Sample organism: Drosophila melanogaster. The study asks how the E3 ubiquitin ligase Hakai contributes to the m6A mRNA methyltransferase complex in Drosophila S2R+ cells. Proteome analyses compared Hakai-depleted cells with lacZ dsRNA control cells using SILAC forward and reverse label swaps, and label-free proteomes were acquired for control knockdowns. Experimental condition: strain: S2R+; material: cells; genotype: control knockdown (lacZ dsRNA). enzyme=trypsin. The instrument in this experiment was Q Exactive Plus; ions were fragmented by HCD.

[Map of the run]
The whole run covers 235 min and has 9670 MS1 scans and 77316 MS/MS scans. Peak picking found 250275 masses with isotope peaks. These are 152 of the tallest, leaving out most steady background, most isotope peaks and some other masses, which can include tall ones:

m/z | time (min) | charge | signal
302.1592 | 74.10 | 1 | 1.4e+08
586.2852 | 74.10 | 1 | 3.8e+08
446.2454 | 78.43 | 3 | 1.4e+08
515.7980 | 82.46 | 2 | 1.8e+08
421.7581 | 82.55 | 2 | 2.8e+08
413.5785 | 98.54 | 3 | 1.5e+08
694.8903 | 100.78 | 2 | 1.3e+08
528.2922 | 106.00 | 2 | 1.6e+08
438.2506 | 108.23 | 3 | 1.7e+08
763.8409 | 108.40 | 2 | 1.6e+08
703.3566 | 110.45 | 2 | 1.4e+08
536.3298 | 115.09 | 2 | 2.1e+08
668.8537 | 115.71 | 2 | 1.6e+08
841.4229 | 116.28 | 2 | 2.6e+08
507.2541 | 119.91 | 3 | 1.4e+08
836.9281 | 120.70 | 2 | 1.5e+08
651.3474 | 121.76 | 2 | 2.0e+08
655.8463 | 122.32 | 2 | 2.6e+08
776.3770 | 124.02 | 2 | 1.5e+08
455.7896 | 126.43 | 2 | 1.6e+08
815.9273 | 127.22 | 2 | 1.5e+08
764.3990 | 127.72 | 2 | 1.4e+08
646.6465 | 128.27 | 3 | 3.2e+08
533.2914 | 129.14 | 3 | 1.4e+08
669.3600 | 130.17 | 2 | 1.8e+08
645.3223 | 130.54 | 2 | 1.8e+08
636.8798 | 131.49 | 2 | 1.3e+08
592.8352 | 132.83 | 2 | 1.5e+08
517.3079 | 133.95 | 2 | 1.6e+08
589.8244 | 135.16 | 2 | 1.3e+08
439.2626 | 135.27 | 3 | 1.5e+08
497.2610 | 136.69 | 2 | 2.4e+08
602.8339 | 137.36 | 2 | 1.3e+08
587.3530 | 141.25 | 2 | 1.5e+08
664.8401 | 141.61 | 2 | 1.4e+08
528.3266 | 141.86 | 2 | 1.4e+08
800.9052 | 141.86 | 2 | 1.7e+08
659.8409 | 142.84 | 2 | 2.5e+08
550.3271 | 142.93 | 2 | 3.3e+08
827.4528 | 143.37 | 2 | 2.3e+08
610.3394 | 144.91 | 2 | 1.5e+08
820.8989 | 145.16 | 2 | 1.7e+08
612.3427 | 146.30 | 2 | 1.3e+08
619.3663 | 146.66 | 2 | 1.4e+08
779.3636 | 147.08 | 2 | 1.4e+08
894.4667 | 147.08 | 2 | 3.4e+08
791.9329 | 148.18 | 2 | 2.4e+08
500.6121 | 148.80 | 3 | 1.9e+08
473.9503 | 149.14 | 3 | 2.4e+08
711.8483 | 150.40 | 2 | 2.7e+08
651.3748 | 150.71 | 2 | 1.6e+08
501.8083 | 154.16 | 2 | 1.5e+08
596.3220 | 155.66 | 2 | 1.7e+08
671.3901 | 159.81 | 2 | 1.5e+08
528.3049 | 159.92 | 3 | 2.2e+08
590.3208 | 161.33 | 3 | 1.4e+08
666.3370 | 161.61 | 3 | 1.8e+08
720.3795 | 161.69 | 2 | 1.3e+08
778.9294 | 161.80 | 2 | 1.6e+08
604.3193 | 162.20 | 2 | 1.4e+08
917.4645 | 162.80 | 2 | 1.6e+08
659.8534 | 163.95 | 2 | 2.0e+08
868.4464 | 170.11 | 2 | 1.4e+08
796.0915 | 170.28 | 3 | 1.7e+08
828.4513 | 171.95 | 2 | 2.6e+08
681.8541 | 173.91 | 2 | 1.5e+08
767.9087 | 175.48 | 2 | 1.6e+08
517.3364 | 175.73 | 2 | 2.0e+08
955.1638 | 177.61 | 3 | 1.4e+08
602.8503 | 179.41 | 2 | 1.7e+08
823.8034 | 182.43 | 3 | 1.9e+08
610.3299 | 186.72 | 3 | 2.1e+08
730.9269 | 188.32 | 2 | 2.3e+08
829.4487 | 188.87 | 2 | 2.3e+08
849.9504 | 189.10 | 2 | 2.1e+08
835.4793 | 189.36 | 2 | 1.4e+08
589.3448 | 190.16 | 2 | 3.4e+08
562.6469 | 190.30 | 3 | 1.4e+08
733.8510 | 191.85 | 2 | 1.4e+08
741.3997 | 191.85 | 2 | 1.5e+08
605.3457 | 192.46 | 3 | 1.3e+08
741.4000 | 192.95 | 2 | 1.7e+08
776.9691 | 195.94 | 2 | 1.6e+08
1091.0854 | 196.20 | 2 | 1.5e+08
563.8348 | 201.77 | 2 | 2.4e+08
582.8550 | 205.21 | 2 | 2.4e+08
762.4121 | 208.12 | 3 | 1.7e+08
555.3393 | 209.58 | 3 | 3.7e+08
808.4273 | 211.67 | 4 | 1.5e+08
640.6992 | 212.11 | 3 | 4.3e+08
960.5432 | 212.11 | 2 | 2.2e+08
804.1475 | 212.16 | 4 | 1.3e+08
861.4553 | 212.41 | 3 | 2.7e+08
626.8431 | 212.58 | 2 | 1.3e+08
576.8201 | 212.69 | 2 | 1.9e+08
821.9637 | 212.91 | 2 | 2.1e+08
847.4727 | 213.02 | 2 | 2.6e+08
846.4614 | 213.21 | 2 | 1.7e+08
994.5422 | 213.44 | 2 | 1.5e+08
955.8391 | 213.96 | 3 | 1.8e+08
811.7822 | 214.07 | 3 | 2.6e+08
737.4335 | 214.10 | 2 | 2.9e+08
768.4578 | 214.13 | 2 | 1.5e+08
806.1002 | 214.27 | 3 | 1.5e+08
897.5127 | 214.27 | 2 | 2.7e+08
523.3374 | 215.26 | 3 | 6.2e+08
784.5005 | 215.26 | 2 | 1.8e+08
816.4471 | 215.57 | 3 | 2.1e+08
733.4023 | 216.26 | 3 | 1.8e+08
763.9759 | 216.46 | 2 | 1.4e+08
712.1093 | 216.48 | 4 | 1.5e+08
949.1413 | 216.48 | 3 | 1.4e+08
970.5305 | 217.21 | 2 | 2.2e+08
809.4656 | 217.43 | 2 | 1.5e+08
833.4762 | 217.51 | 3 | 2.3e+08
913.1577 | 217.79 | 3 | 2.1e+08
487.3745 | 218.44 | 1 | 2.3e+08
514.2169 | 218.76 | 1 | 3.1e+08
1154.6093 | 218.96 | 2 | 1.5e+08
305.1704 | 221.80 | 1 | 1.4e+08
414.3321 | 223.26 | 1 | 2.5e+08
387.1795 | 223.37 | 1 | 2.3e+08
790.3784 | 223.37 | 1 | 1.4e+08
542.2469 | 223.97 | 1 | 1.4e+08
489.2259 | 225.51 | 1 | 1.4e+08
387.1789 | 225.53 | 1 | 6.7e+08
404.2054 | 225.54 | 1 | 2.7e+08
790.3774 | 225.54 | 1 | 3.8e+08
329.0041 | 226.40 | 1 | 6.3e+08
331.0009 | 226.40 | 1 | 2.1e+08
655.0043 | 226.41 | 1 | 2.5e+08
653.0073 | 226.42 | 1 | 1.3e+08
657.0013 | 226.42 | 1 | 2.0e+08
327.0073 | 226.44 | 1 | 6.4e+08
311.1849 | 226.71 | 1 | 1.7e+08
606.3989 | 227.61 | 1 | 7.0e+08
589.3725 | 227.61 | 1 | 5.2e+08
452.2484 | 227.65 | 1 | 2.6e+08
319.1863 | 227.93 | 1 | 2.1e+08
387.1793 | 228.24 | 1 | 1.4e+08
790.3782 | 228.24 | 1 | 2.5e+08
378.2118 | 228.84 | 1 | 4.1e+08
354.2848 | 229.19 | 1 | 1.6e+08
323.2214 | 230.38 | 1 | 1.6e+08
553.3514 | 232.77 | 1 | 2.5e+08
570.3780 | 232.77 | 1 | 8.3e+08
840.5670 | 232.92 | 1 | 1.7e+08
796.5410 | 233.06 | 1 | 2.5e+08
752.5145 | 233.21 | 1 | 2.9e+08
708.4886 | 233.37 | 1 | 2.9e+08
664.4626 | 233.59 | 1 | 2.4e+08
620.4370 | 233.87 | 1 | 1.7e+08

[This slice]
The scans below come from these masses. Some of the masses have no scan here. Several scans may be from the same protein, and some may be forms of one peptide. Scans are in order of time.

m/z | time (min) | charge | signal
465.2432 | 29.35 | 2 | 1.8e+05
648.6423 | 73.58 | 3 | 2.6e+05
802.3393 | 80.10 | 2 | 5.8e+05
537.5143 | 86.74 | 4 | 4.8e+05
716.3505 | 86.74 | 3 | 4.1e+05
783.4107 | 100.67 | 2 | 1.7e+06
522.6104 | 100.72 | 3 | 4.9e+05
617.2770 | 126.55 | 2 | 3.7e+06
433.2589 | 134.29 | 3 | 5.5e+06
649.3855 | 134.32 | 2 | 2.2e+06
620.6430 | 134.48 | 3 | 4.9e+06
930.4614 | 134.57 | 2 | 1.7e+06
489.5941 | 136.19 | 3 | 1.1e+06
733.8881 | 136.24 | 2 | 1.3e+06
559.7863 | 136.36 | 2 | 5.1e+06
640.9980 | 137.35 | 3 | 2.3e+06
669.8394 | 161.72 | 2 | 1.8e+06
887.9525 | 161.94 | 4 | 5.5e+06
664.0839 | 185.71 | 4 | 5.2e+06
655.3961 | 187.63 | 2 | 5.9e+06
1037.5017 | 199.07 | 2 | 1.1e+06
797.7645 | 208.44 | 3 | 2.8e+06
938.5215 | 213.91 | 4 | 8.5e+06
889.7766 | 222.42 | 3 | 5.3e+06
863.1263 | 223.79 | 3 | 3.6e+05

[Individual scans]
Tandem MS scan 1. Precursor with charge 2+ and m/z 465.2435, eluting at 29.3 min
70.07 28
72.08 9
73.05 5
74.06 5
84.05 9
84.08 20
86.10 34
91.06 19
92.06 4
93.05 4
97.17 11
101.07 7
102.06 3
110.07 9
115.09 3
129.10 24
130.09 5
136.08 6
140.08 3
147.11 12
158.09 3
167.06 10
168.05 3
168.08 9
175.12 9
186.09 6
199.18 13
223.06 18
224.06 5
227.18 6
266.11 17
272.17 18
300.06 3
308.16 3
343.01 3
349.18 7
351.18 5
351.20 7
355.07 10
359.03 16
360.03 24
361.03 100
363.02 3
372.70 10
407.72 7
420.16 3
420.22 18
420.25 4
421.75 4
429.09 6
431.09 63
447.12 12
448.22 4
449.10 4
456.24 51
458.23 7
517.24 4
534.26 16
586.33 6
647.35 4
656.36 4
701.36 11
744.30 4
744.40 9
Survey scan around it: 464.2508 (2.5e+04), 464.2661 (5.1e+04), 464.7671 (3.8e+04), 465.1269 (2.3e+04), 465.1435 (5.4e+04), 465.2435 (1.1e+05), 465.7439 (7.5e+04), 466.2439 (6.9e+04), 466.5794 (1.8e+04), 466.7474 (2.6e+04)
Assignments: 70.07 -> Imm-P, 84.05 -> Imm-Q-NH3, 86.10 -> Imm-L/I, 101.07 -> a1, 158.09 -> a2, 168.08 -> b2-H2O, 175.12 -> y1, 186.09 -> b2, 266.11 -> b3-NH3, 349.18 -> y3, 372.70 -> y7++, 420.22 -> y4, 456.24 -> parent-H2O++, 517.24 -> y5-NH3, 534.26 -> y5, 647.35 -> y6, 744.40 -> y7
Proposed sequence: QGPLNASSR
Estimated confidence: 0.99

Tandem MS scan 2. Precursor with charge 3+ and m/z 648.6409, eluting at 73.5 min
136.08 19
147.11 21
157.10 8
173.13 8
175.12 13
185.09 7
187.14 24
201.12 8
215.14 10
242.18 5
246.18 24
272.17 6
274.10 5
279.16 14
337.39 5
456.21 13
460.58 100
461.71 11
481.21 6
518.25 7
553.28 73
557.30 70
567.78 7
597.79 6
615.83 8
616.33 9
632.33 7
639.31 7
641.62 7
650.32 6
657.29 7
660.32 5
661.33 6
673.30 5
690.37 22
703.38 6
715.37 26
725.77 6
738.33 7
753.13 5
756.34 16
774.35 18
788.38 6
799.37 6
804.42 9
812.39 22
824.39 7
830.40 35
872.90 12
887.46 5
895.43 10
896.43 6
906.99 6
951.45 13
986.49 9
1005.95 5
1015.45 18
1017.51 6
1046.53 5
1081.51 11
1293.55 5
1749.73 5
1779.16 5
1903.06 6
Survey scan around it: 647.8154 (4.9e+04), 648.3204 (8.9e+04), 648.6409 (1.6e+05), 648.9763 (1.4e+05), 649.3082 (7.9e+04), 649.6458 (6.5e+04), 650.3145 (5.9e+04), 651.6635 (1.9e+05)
Assignments: 175.12 -> y1, 185.09 -> b2-CH4SO, 272.17 -> y2, 274.10 -> internal DGT, 279.16 -> y5++, 456.21 -> internal PSGVD, 557.30 -> y5, 673.30 -> b6, 715.37 -> y7, 756.34 -> b7-H2O, 774.35 -> b7, 812.39 -> y8-H2O, 830.40 -> y8, 951.45 -> b10-CH4SO, 986.49 -> y10, 1015.45 -> b10
Proposed sequence: M(ox)THSLSTPSGVDGTPSTPR
Estimated confidence: 0.99

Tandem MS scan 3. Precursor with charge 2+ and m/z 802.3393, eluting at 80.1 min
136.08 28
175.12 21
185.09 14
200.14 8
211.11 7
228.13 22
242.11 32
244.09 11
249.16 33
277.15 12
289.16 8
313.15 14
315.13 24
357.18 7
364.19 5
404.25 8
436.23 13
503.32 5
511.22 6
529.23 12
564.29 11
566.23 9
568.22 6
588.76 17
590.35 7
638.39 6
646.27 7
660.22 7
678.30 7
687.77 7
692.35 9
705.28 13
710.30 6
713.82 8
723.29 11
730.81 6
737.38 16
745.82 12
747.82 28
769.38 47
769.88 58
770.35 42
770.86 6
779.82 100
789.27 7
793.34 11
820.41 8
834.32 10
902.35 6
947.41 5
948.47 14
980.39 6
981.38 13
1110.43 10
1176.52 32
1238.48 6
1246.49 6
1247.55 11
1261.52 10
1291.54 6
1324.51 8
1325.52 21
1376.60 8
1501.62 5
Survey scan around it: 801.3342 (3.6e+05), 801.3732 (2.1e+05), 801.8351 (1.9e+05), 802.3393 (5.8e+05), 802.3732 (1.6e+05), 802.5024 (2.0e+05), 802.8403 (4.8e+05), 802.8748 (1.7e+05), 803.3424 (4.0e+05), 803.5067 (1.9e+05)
Assignments: -
Proposed sequence: not identified
Part of the spectrum fits: LNEAC(nem)QQQQFNR (2+, m/z 802.37): 175.12 -> y1, 228.13 -> b2, 289.16 -> y2, 357.18 -> b3, 436.23 -> y3, 564.29 -> y4, 692.35 -> y5, 820.41 -> y6, 948.47 -> y7, 1176.52 -> y8, 1247.55 -> y9, 1376.60 -> y10

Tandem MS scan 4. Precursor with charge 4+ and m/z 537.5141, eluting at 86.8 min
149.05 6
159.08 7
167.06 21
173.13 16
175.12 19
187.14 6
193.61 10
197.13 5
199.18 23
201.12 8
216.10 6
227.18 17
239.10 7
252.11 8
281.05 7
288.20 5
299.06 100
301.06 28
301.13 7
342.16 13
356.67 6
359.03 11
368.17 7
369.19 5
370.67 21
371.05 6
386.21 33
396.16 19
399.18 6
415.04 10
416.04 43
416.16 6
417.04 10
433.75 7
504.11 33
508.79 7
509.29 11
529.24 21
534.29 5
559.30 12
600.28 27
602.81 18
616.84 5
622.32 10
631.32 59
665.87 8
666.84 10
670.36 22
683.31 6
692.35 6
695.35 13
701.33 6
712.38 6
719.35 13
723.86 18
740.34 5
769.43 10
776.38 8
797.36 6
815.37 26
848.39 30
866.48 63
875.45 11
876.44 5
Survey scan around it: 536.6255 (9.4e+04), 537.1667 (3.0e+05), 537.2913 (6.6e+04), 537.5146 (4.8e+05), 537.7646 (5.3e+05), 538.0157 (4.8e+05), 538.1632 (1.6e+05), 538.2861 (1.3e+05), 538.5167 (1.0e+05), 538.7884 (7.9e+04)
Assignments: 159.08 -> internal TG, 175.12 -> y1, 193.61 -> y4++, 197.13 -> internal PV, 216.10 -> internal TGG, 252.11 -> internal GGH, 301.13 -> b2, 342.16 -> b6-H2O++, 369.19 -> y4-NH3, 370.67 -> b7-H2O++, 386.21 -> y4, 399.18 -> b8-H2O++, 416.16 -> b3, 433.75 -> y10++, 529.24 -> b4, 559.30 -> y13++, 600.28 -> b5, 602.81 -> y14++, 622.32 -> y15-H2O++, 631.32 -> y15++, 666.84 -> y16++, 670.36 -> y8, 683.31 -> b6-H2O, 695.35 -> y17++, 701.33 -> b6, 723.86 -> y18++, 740.34 -> b7-H2O, 769.43 -> y9, 797.36 -> b8-H2O, 815.37 -> b8, 866.48 -> y10
Proposed sequence: HYDLATGGAGSGGHPVGGGLPGGR
Estimated confidence: 0.99

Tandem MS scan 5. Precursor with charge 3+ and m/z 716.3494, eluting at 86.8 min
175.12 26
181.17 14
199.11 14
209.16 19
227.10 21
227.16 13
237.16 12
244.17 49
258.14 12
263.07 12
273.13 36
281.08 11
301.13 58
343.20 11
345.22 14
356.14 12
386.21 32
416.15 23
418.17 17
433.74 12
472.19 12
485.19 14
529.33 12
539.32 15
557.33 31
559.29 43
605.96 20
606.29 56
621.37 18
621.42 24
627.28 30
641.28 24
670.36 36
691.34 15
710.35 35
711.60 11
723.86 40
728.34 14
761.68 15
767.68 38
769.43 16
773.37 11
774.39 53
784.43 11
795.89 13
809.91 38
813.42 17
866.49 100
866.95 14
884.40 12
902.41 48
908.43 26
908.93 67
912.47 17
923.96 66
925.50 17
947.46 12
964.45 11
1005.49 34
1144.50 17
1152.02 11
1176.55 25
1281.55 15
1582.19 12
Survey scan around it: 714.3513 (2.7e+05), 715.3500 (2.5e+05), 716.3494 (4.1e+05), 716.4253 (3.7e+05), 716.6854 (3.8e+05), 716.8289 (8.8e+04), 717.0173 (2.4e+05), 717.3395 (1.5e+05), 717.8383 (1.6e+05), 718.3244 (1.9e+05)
The same neutral mass as scan 4, at another charge and at about the same time. Recurring here: scan 4's b3, y1, y4, y8, y9, y10, y10++ and y18++.
Assignments: 175.12 -> y1, 273.13 -> a2, 301.13 -> b2, 343.20 -> internal LATG, 386.21 -> y4, 416.15 -> b3, 433.74 -> y10++, 641.28 -> b14++, 670.36 -> y8, 710.35 -> parent-H2O+++, 723.86 -> y18++, 769.43 -> y9, 774.39 -> y19++, 809.91 -> y20++, 866.49 -> y10, 923.96 -> y22++, 1005.49 -> y23++, 1144.50 -> b13, 1281.55 -> b14
Proposed sequence: HYDLATGGAGSGGHPVGGGLPGGR
Estimated confidence: 0.99

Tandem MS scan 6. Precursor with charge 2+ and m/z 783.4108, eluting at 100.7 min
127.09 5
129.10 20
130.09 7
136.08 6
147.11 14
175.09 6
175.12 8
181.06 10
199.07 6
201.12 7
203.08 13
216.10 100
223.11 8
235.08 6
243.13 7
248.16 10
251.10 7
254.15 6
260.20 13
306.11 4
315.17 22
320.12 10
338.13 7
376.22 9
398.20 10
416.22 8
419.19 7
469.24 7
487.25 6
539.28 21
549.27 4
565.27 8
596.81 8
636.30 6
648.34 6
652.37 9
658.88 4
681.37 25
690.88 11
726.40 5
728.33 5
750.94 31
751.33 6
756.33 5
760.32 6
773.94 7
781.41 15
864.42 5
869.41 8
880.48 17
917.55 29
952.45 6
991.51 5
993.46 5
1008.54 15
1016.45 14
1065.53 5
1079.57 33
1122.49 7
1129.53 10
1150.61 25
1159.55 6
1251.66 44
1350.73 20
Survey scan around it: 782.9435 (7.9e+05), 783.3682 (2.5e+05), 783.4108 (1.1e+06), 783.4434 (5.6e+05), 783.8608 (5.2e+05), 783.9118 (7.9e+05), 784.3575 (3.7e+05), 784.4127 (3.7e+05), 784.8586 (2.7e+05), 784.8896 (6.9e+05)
Assignments: 129.10 -> y1-H2O, 130.09 -> y1-NH3, 136.08 -> Imm-Y, 147.11 -> y1, 199.07 -> b2-NH3, 201.12 -> internal VT, 216.10 -> b2, 243.13 -> internal EI, 248.16 -> y2, 315.17 -> b3, 376.22 -> y3, 398.20 -> b4-H2O, 416.22 -> b4, 469.24 -> b5-H2O, 487.25 -> b5, 539.28 -> y4, 652.37 -> y5, 781.41 -> y6, 880.48 -> y7, 991.51 -> y8-NH3, 1008.54 -> y8, 1079.57 -> y9, 1150.61 -> y10, 1251.66 -> y11, 1350.73 -> y12
Proposed sequence: SQVTAAQVEIYQTK
Estimated confidence: 0.99

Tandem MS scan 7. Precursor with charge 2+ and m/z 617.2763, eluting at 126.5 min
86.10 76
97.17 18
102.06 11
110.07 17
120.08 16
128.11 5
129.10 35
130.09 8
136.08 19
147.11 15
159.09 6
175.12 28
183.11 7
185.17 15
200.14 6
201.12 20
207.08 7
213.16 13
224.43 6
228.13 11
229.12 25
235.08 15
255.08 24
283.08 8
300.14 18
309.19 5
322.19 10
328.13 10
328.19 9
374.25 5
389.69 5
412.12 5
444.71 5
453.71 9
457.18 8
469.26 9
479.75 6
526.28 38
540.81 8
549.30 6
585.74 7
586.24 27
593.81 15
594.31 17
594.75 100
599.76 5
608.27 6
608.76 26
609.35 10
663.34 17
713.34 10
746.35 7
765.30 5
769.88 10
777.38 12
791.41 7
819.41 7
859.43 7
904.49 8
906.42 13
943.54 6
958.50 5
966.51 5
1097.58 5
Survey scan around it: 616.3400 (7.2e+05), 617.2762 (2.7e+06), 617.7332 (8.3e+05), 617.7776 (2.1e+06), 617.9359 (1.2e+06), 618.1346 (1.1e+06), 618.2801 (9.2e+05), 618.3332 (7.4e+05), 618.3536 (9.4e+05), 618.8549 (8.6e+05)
Assignments: 102.06 -> Imm-E, 110.07 -> Imm-H, 120.08 -> Imm-F, 175.12 -> y1, 300.14 -> a2, 322.19 -> y2, 328.13 -> b2, 444.71 -> y7-H2O++, 453.71 -> y7++, 457.18 -> b3, 469.26 -> y3, 526.28 -> y4, 608.27 -> parent-H2O++, 608.76 -> parent-NH3++, 663.34 -> y5, 765.30 -> b6, 777.38 -> y6, 906.42 -> y7
Proposed sequence: C(nem)VENHGFFR
Estimated confidence: 0.99

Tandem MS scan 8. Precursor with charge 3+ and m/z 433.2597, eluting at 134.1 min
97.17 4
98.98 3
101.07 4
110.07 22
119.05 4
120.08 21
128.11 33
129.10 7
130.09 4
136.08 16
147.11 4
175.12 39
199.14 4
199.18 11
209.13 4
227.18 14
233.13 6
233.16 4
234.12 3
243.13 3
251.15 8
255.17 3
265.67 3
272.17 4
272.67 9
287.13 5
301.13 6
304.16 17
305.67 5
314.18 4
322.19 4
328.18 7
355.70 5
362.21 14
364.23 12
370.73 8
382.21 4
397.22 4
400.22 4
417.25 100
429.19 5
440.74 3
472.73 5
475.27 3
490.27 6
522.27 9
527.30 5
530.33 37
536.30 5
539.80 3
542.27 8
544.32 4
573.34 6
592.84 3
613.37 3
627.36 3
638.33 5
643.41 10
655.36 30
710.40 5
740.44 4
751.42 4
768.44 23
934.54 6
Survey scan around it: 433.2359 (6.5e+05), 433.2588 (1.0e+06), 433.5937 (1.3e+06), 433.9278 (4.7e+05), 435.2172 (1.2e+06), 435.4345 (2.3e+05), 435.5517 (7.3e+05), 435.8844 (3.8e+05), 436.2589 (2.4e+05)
Assignments: 101.07 -> Imm-Q, 110.07 -> Imm-H, 136.08 -> Imm-Y, 175.12 -> y1, 199.18 -> a2, 209.13 -> y3++, 227.18 -> b2, 243.13 -> internal LE, 251.15 -> internal LH, 265.67 -> y4++, 287.13 -> y2-NH3, 301.13 -> internal HY, 304.16 -> y2, 328.18 -> b5++, 364.23 -> b3, 400.22 -> y3-NH3, 417.25 -> y3, 429.19 -> internal HYQ, 527.30 -> b4, 530.33 -> y4, 536.30 -> y8++, 542.27 -> internal LHYQ, 592.84 -> y9++, 627.36 -> a5, 638.33 -> b5-NH3, 643.41 -> y5, 655.36 -> b5, 740.44 -> a6, 751.42 -> b6-NH3, 768.44 -> b6, 934.54 -> y7
Proposed sequence: LLHYQLILER
Estimated confidence: 0.99

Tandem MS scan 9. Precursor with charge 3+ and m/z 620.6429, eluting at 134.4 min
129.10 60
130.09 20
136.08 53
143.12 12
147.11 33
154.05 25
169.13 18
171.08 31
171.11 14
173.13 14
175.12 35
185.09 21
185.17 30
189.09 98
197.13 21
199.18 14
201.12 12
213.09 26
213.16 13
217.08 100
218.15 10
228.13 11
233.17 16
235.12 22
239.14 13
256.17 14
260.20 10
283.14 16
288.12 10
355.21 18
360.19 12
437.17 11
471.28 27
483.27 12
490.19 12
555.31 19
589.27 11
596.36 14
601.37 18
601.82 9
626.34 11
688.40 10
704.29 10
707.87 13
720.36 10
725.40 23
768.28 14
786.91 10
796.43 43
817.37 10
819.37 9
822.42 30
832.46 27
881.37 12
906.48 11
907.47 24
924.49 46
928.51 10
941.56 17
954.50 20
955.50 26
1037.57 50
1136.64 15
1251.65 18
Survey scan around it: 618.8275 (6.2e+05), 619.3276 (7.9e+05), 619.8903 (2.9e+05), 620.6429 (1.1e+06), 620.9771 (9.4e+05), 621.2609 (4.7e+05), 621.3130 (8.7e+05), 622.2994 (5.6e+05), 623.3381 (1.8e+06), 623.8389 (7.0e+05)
Assignments: 129.10 -> y1-H2O, 130.09 -> y1-NH3, 136.08 -> Imm-Y, 147.11 -> y1, 185.17 -> internal VI-CO, 189.09 -> a2, 201.12 -> y2-NH3, 213.16 -> internal VI, 217.08 -> b2, 218.15 -> y2, 288.12 -> b3, 355.21 -> y3, 437.17 -> internal GTYD, 483.27 -> y4, 596.36 -> y5, 626.34 -> y11++, 707.87 -> y12++, 725.40 -> y6, 786.91 -> y14++, 796.43 -> y7, 822.42 -> y15++, 906.48 -> y8-H2O, 907.47 -> y8-NH3, 924.49 -> y8, 1037.57 -> y9, 1136.64 -> y10
Proposed sequence: SEAGTYDVIQAEIQHAK
Estimated confidence: 0.99

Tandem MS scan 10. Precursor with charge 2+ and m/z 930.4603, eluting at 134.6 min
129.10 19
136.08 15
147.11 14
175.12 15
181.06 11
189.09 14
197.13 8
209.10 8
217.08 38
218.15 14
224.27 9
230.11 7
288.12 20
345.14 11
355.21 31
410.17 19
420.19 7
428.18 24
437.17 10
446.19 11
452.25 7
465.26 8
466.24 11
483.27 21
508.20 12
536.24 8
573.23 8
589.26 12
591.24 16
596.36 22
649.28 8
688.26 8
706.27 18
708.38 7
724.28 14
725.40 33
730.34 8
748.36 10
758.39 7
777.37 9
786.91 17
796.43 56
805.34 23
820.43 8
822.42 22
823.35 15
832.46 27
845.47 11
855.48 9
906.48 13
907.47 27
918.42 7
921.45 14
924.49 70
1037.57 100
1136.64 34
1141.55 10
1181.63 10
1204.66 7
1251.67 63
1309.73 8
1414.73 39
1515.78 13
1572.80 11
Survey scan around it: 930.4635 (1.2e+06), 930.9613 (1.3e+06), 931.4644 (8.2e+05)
Same neutral mass as scan 9, at another charge and at about the same time. The peaks in common include that scan's y5, y6, y7, y8, y9, y10, y14++ and y15++.
Assignments: 129.10 -> y1-H2O, 136.08 -> Imm-Y, 147.11 -> y1, 189.09 -> a2, 209.10 -> internal HA, 217.08 -> b2, 218.15 -> y2, 230.11 -> internal AGT, 288.12 -> b3, 345.14 -> b4, 355.21 -> y3, 428.18 -> b5-H2O, 437.17 -> internal GTYD, 446.19 -> b5, 465.26 -> y4-H2O, 466.24 -> y4-NH3, 483.27 -> y4, 591.24 -> b6-H2O, 596.36 -> y5, 706.27 -> b7-H2O, 724.28 -> b7, 725.40 -> y6, 758.39 -> y13++, 786.91 -> y14++, 796.43 -> y7, 805.34 -> b8-H2O, 822.42 -> y15++, 823.35 -> b8, 906.48 -> y8-H2O, 907.47 -> y8-NH3, 918.42 -> b9-H2O, 921.45 -> parent-H2O++, 924.49 -> y8, 1037.57 -> y9, 1136.64 -> y10, 1251.67 -> y11, 1414.73 -> y12, 1515.78 -> y13, 1572.80 -> y14
Proposed sequence: SEAGTYDVIQAEIQHAK
Estimated confidence: 0.99

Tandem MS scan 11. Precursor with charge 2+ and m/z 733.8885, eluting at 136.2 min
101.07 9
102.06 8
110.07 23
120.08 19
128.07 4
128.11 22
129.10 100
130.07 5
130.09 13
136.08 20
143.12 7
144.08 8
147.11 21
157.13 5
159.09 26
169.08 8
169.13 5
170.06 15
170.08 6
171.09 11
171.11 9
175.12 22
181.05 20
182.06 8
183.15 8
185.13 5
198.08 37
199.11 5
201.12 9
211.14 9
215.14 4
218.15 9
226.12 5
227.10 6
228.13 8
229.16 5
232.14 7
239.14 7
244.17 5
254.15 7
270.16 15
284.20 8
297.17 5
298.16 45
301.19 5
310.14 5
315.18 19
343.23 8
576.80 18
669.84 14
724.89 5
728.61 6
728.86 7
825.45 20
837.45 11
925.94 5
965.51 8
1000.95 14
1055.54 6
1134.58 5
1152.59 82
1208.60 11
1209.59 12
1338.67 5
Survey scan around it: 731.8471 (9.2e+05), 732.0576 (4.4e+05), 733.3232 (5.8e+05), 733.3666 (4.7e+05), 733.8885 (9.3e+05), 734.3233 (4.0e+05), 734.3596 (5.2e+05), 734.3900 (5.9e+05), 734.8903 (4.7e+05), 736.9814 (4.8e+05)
Assignments: 102.06 -> Imm-E, 120.08 -> Imm-F, 129.10 -> y1-H2O, 130.09 -> y1-NH3, 136.08 -> Imm-Y, 147.11 -> y1, 159.09 -> Imm-W, 201.12 -> y2-NH3, 218.15 -> y2, 297.17 -> b2-H2O, 298.16 -> b2-NH3, 315.18 -> b2, 576.80 -> y10++, 669.84 -> y11++, 724.89 -> parent-H2O++, 825.45 -> y7, 1055.54 -> y9, 1134.58 -> y10-H2O, 1152.59 -> y10, 1338.67 -> y11
Proposed sequence: KWPTEPSYFLAK
Estimated confidence: 0.99

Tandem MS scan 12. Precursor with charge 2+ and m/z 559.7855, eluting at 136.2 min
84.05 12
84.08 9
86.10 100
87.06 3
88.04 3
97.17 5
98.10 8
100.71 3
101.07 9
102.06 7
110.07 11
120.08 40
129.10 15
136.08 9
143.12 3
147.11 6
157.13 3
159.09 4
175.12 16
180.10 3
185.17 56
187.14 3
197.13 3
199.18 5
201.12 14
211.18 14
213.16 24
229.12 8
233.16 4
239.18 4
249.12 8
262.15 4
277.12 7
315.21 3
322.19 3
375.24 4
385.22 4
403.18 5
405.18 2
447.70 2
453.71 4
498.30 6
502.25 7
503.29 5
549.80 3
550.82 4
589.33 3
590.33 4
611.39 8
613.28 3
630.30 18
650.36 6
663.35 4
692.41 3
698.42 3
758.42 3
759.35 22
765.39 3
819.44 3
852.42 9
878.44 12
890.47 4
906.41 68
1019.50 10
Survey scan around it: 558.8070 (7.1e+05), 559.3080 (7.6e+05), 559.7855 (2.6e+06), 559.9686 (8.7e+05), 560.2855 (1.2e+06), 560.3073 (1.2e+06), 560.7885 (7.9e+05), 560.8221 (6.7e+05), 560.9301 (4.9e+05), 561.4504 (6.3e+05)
Assignments: 84.05 -> Imm-E-H2O, 86.10 -> Imm-L/I, 101.07 -> Imm-Q, 102.06 -> Imm-E, 120.08 -> Imm-F, 175.12 -> y1, 185.17 -> a2, 213.16 -> b2, 249.12 -> internal FE-CO, 277.12 -> internal FE, 403.18 -> y2, 405.18 -> internal FEQ, 453.71 -> y6++, 502.25 -> y3, 613.28 -> y4-NH3, 630.30 -> y4, 759.35 -> y5, 906.41 -> y6, 1019.50 -> y7
Proposed sequence: VLFEQVC(nem)R
Estimated confidence: 0.99

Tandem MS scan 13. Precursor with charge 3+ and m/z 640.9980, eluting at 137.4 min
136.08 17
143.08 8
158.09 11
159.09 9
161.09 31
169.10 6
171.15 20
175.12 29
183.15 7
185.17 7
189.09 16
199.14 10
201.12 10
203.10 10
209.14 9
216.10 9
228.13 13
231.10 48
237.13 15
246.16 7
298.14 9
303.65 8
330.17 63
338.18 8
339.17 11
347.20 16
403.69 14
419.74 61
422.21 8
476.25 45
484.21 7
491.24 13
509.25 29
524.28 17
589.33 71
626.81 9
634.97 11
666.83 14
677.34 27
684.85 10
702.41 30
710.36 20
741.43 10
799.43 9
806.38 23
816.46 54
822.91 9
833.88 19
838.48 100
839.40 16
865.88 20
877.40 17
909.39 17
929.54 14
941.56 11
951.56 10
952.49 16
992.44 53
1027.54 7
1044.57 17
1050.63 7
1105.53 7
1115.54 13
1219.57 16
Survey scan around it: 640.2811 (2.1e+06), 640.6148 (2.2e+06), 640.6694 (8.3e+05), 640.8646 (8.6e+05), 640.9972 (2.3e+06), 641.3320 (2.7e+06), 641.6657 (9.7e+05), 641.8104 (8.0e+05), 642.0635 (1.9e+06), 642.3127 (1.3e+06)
Assignments: 158.09 -> y1-NH3, 169.10 -> internal PA, 175.12 -> y1, 203.10 -> internal ET-CO, 209.14 -> a2, 216.10 -> internal QS, 228.13 -> internal LN, 231.10 -> internal ET, 237.13 -> b2, 246.16 -> y2, 298.14 -> internal PAE, 303.65 -> b6++, 330.17 -> b7-H2O++, 339.17 -> b7++, 347.20 -> y3, 403.69 -> b8++, 422.21 -> b4, 476.25 -> y4, 484.21 -> internal PAEAD, 491.24 -> b5-H2O, 509.25 -> b5, 589.33 -> y5, 666.83 -> b13++, 677.34 -> b7, 702.41 -> y6, 799.43 -> y7-NH3, 806.38 -> b8, 816.46 -> y7, 929.54 -> y8, 992.44 -> b10, 1027.54 -> y9-NH3, 1044.57 -> y9, 1105.53 -> b11, 1219.57 -> b12
Proposed sequence: HVGQSPAEADLNLLETAR
Estimated confidence: 0.99

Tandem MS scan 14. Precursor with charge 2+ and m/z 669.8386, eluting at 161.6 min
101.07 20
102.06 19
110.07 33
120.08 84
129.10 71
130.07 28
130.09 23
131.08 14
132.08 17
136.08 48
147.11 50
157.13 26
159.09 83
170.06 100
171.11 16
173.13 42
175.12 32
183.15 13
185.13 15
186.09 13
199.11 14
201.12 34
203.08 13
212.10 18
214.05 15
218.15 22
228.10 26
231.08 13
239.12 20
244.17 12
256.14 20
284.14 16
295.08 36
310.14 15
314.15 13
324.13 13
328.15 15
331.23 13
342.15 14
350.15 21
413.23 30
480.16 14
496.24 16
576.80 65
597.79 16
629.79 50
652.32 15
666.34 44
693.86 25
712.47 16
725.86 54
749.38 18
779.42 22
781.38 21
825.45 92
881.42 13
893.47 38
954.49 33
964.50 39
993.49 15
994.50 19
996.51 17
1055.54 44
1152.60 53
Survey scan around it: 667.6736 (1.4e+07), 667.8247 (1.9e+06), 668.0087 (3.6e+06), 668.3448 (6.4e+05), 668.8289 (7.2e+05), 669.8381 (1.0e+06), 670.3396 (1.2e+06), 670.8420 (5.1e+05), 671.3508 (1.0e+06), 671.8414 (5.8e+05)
Compared with scan 11, this peptide measures about 128.10 Da lighter. Recurring here: scan 11's y1, y2, y7, y9, y10 and y10++.
Assignments: 102.06 -> Imm-E, 120.08 -> Imm-F, 129.10 -> y1-H2O, 130.09 -> y1-NH3, 136.08 -> Imm-Y, 147.11 -> y1, 159.09 -> Imm-W, 201.12 -> y2-NH3, 218.15 -> y2, 256.14 -> a2, 284.14 -> b2, 310.14 -> internal PTE-H2O, 328.15 -> internal PTE, 331.23 -> y3, 413.23 -> y7++, 576.80 -> y10++, 825.45 -> y7, 954.49 -> y8, 1055.54 -> y9, 1152.60 -> y10
Proposed sequence: WPTEPSYFLAK
Estimated confidence: 0.99

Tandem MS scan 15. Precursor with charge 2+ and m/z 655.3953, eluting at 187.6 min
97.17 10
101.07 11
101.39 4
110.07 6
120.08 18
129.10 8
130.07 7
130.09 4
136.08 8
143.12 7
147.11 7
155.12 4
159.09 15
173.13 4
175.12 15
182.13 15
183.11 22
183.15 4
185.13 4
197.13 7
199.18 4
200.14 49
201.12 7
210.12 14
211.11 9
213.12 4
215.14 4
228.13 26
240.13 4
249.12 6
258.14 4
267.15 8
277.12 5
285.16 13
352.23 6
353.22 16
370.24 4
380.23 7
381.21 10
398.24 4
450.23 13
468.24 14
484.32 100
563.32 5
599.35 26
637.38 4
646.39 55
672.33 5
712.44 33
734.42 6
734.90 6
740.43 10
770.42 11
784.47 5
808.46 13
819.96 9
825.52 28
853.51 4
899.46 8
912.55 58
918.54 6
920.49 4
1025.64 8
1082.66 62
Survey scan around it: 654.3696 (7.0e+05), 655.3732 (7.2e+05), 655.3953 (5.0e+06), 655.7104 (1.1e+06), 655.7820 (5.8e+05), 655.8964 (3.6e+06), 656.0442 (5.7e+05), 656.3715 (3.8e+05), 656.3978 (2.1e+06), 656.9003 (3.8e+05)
Assignments: 101.07 -> a1, 173.13 -> internal LS-CO, 175.12 -> y1, 183.11 -> internal LS-H2O, 197.13 -> internal PV, 200.14 -> a2, 201.12 -> internal LS, 210.12 -> b2-H2O, 211.11 -> b2-NH3, 228.13 -> b2, 240.13 -> internal GLS-H2O, 258.14 -> internal GLS, 267.15 -> b3-H2O, 285.16 -> b3, 370.24 -> y3-NH3, 380.23 -> b4-H2O, 381.21 -> b4-NH3, 398.24 -> b4, 468.24 -> b5-NH3, 484.32 -> y4, 599.35 -> y5, 646.39 -> parent-H2O++, 712.44 -> y6, 808.46 -> b8-H2O, 825.52 -> y7, 912.55 -> y8, 1025.64 -> y9, 1082.66 -> y10
Proposed sequence: QVGLSLIDPVLR
Estimated confidence: 0.99

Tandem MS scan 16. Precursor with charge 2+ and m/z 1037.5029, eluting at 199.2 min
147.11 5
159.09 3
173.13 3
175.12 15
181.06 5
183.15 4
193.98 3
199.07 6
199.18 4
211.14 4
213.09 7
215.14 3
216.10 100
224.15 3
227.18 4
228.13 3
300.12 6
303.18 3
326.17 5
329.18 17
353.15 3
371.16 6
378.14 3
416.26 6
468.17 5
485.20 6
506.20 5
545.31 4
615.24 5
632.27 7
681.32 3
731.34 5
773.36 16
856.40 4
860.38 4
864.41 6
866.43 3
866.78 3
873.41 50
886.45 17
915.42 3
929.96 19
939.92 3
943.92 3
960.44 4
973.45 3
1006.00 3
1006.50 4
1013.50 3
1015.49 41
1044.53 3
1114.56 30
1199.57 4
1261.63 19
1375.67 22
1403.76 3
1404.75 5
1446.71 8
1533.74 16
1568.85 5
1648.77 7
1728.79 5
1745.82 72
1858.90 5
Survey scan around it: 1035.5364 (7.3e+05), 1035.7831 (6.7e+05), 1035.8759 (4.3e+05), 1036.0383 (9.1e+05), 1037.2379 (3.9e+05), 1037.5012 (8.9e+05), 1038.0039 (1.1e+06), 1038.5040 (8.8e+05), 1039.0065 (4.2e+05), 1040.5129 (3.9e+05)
Assignments: 175.12 -> y1, 183.15 -> internal LP-CO, 199.07 -> b2-NH3, 211.14 -> internal LP, 213.09 -> internal PD, 216.10 -> b2, 300.12 -> internal PDS, 303.18 -> y2, 326.17 -> internal LPD, 329.18 -> b3, 371.16 -> internal PDSA, 416.26 -> y3, 485.20 -> internal PDSAN, 545.31 -> y4, 632.27 -> internal PDSANF, 681.32 -> b7-H2O, 773.36 -> y5, 864.41 -> y14-H2O++, 873.41 -> y14++, 886.45 -> y6, 929.96 -> y15++, 960.44 -> b9, 1015.49 -> y7, 1114.56 -> y8, 1261.63 -> y9, 1375.67 -> y10, 1446.71 -> y11, 1533.74 -> y12, 1648.77 -> y13, 1728.79 -> y14-NH3, 1745.82 -> y14, 1858.90 -> y15
Proposed sequence: SQLPDSANFVELC(nem)ELQR
Estimated confidence: 0.99

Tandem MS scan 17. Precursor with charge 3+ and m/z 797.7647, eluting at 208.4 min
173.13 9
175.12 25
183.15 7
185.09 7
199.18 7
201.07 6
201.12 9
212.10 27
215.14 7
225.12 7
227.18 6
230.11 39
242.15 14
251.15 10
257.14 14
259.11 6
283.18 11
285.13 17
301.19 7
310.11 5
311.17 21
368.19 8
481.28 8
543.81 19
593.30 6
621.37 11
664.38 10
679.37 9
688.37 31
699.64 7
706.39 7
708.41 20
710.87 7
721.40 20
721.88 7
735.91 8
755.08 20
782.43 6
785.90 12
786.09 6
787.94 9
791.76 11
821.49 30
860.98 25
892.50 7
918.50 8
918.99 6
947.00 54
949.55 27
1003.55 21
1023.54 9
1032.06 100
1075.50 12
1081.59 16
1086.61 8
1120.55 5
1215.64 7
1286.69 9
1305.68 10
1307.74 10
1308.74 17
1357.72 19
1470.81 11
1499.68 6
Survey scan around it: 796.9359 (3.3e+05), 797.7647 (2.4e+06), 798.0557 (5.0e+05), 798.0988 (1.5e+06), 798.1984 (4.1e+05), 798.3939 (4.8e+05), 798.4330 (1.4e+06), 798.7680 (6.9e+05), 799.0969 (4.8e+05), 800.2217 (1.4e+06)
Assignments: 173.13 -> internal TV-CO, 175.12 -> y1, 199.18 -> internal LI-CO, 201.12 -> internal TV, 212.10 -> b3-H2O, 227.18 -> internal LI, 230.11 -> b3, 242.15 -> internal QL, 251.15 -> internal HL, 310.11 -> internal GDH, 311.17 -> b4-H2O, 368.19 -> b5-H2O, 481.28 -> b6-H2O, 543.81 -> y9++, 621.37 -> y5, 679.37 -> y12++, 708.41 -> y6, 721.40 -> y20+++, 721.88 -> b15++, 735.91 -> y13++, 755.08 -> y21+++, 785.90 -> b16++, 791.76 -> parent-H2O+++, 821.49 -> y7, 860.98 -> y15++, 918.50 -> y16++, 947.00 -> y17++, 949.55 -> y8, 1003.55 -> y18++, 1023.54 -> y19-NH3++, 1032.06 -> y19++, 1081.59 -> y20++, 1086.61 -> y9, 1215.64 -> y10, 1286.69 -> y11, 1305.68 -> b14, 1357.72 -> y12, 1470.81 -> y13
Proposed sequence: GATVGLGDHLIAAEHQLSGYLLR
Estimated confidence: 0.99

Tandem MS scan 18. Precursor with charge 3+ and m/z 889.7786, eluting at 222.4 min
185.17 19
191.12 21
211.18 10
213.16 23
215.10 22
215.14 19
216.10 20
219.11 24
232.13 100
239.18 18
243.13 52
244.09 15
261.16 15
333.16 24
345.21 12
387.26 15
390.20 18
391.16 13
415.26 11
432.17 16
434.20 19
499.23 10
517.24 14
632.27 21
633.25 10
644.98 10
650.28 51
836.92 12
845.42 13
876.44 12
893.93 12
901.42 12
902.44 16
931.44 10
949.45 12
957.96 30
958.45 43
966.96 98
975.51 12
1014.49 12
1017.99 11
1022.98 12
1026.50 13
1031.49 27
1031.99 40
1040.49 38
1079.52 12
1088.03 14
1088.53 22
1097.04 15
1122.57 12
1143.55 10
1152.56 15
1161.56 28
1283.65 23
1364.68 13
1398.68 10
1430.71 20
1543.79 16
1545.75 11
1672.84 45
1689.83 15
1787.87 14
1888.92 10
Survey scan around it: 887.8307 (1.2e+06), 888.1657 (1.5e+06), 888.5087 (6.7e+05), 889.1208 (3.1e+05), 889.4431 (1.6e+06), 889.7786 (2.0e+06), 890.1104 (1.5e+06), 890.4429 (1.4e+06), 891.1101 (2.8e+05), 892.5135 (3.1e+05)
Assignments: -
Proposed sequence: not identified

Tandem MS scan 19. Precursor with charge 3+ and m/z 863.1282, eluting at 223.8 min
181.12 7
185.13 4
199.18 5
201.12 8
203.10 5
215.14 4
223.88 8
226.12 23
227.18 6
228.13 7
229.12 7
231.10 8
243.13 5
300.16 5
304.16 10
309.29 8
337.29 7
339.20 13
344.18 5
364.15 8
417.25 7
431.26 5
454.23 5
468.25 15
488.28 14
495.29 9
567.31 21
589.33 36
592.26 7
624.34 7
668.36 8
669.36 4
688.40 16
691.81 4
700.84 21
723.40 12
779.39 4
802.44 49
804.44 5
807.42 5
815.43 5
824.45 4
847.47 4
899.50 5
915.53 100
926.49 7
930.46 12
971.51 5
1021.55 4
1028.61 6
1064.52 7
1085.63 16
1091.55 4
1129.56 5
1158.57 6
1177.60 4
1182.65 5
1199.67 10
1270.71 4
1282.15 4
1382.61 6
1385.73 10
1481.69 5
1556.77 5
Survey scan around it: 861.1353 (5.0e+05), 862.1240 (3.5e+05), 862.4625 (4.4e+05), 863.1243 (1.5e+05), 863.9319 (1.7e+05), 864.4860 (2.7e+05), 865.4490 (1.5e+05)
Assignments: -
Proposed sequence: unidentified
Part of the spectrum fits: GVPQIEVTFDIDANGILNVTALER (3+, m/z 862.13): 304.16 -> y2, 417.25 -> y3, 488.28 -> y4, 495.29 -> b5, 589.33 -> y5, 624.34 -> b6, 688.40 -> y6, 723.40 -> b7, 802.44 -> y7, 824.45 -> b8, 915.53 -> y8, 1028.61 -> y9, 1085.63 -> y10, 1199.67 -> y11, 1270.71 -> y12, 1556.77 -> b15

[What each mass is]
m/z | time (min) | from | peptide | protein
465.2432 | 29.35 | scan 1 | QGPLNASSR | Cdep
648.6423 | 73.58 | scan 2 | M(ox)THSLSTPSGVDGTPSTPR | Cdep
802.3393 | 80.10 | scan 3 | unknown | -
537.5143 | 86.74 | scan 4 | HYDLATGGAGSGGHPVGGGLPGGR | Cdep
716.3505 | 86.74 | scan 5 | HYDLATGGAGSGGHPVGGGLPGGR | Cdep
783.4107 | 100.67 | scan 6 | SQVTAAQVEIYQTK | Cdep
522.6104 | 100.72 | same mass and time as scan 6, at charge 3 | SQVTAAQVEIYQTK | Cdep
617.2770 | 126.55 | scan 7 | C(nem)VENHGFFR | Cdep
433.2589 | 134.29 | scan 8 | LLHYQLILER | Cdep
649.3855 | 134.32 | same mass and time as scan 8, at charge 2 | LLHYQLILER | Cdep
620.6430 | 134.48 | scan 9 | SEAGTYDVIQAEIQHAK | Cdep
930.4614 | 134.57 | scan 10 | SEAGTYDVIQAEIQHAK | Cdep
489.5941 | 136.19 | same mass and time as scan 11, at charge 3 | KWPTEPSYFLAK | Cdep
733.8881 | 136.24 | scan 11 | KWPTEPSYFLAK | Cdep
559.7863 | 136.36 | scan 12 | VLFEQVC(nem)R | Cdep
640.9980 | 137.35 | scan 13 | HVGQSPAEADLNLLETAR | Cdep
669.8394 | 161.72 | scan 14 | WPTEPSYFLAK | Cdep
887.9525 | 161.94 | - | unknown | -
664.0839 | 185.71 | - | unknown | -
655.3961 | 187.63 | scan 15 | QVGLSLIDPVLR | Cdep
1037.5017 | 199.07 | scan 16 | SQLPDSANFVELC(nem)ELQR | Cdep
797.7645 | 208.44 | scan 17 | GATVGLGDHLIAAEHQLSGYLLR | Cdep
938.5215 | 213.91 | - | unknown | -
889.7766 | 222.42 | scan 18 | unknown | -
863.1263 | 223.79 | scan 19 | unknown | -

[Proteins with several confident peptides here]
- Scans 1, 2, 4, 5, 6, 7, 8, 9, 10, 11, 12, 13, 14, 15, 16 and 17: 14 peptides of FERM, ARHGEF and pleckstrin domain-containing protein 1 (Cdep, Q2M1E6). These scans cover residues 20-62, 93-100, 134-145, 237-254, 343-351, 404-412, 471-484, 597-613, 652-663, 800-809, 840-856 and 1042-1064 of its 1167 residues.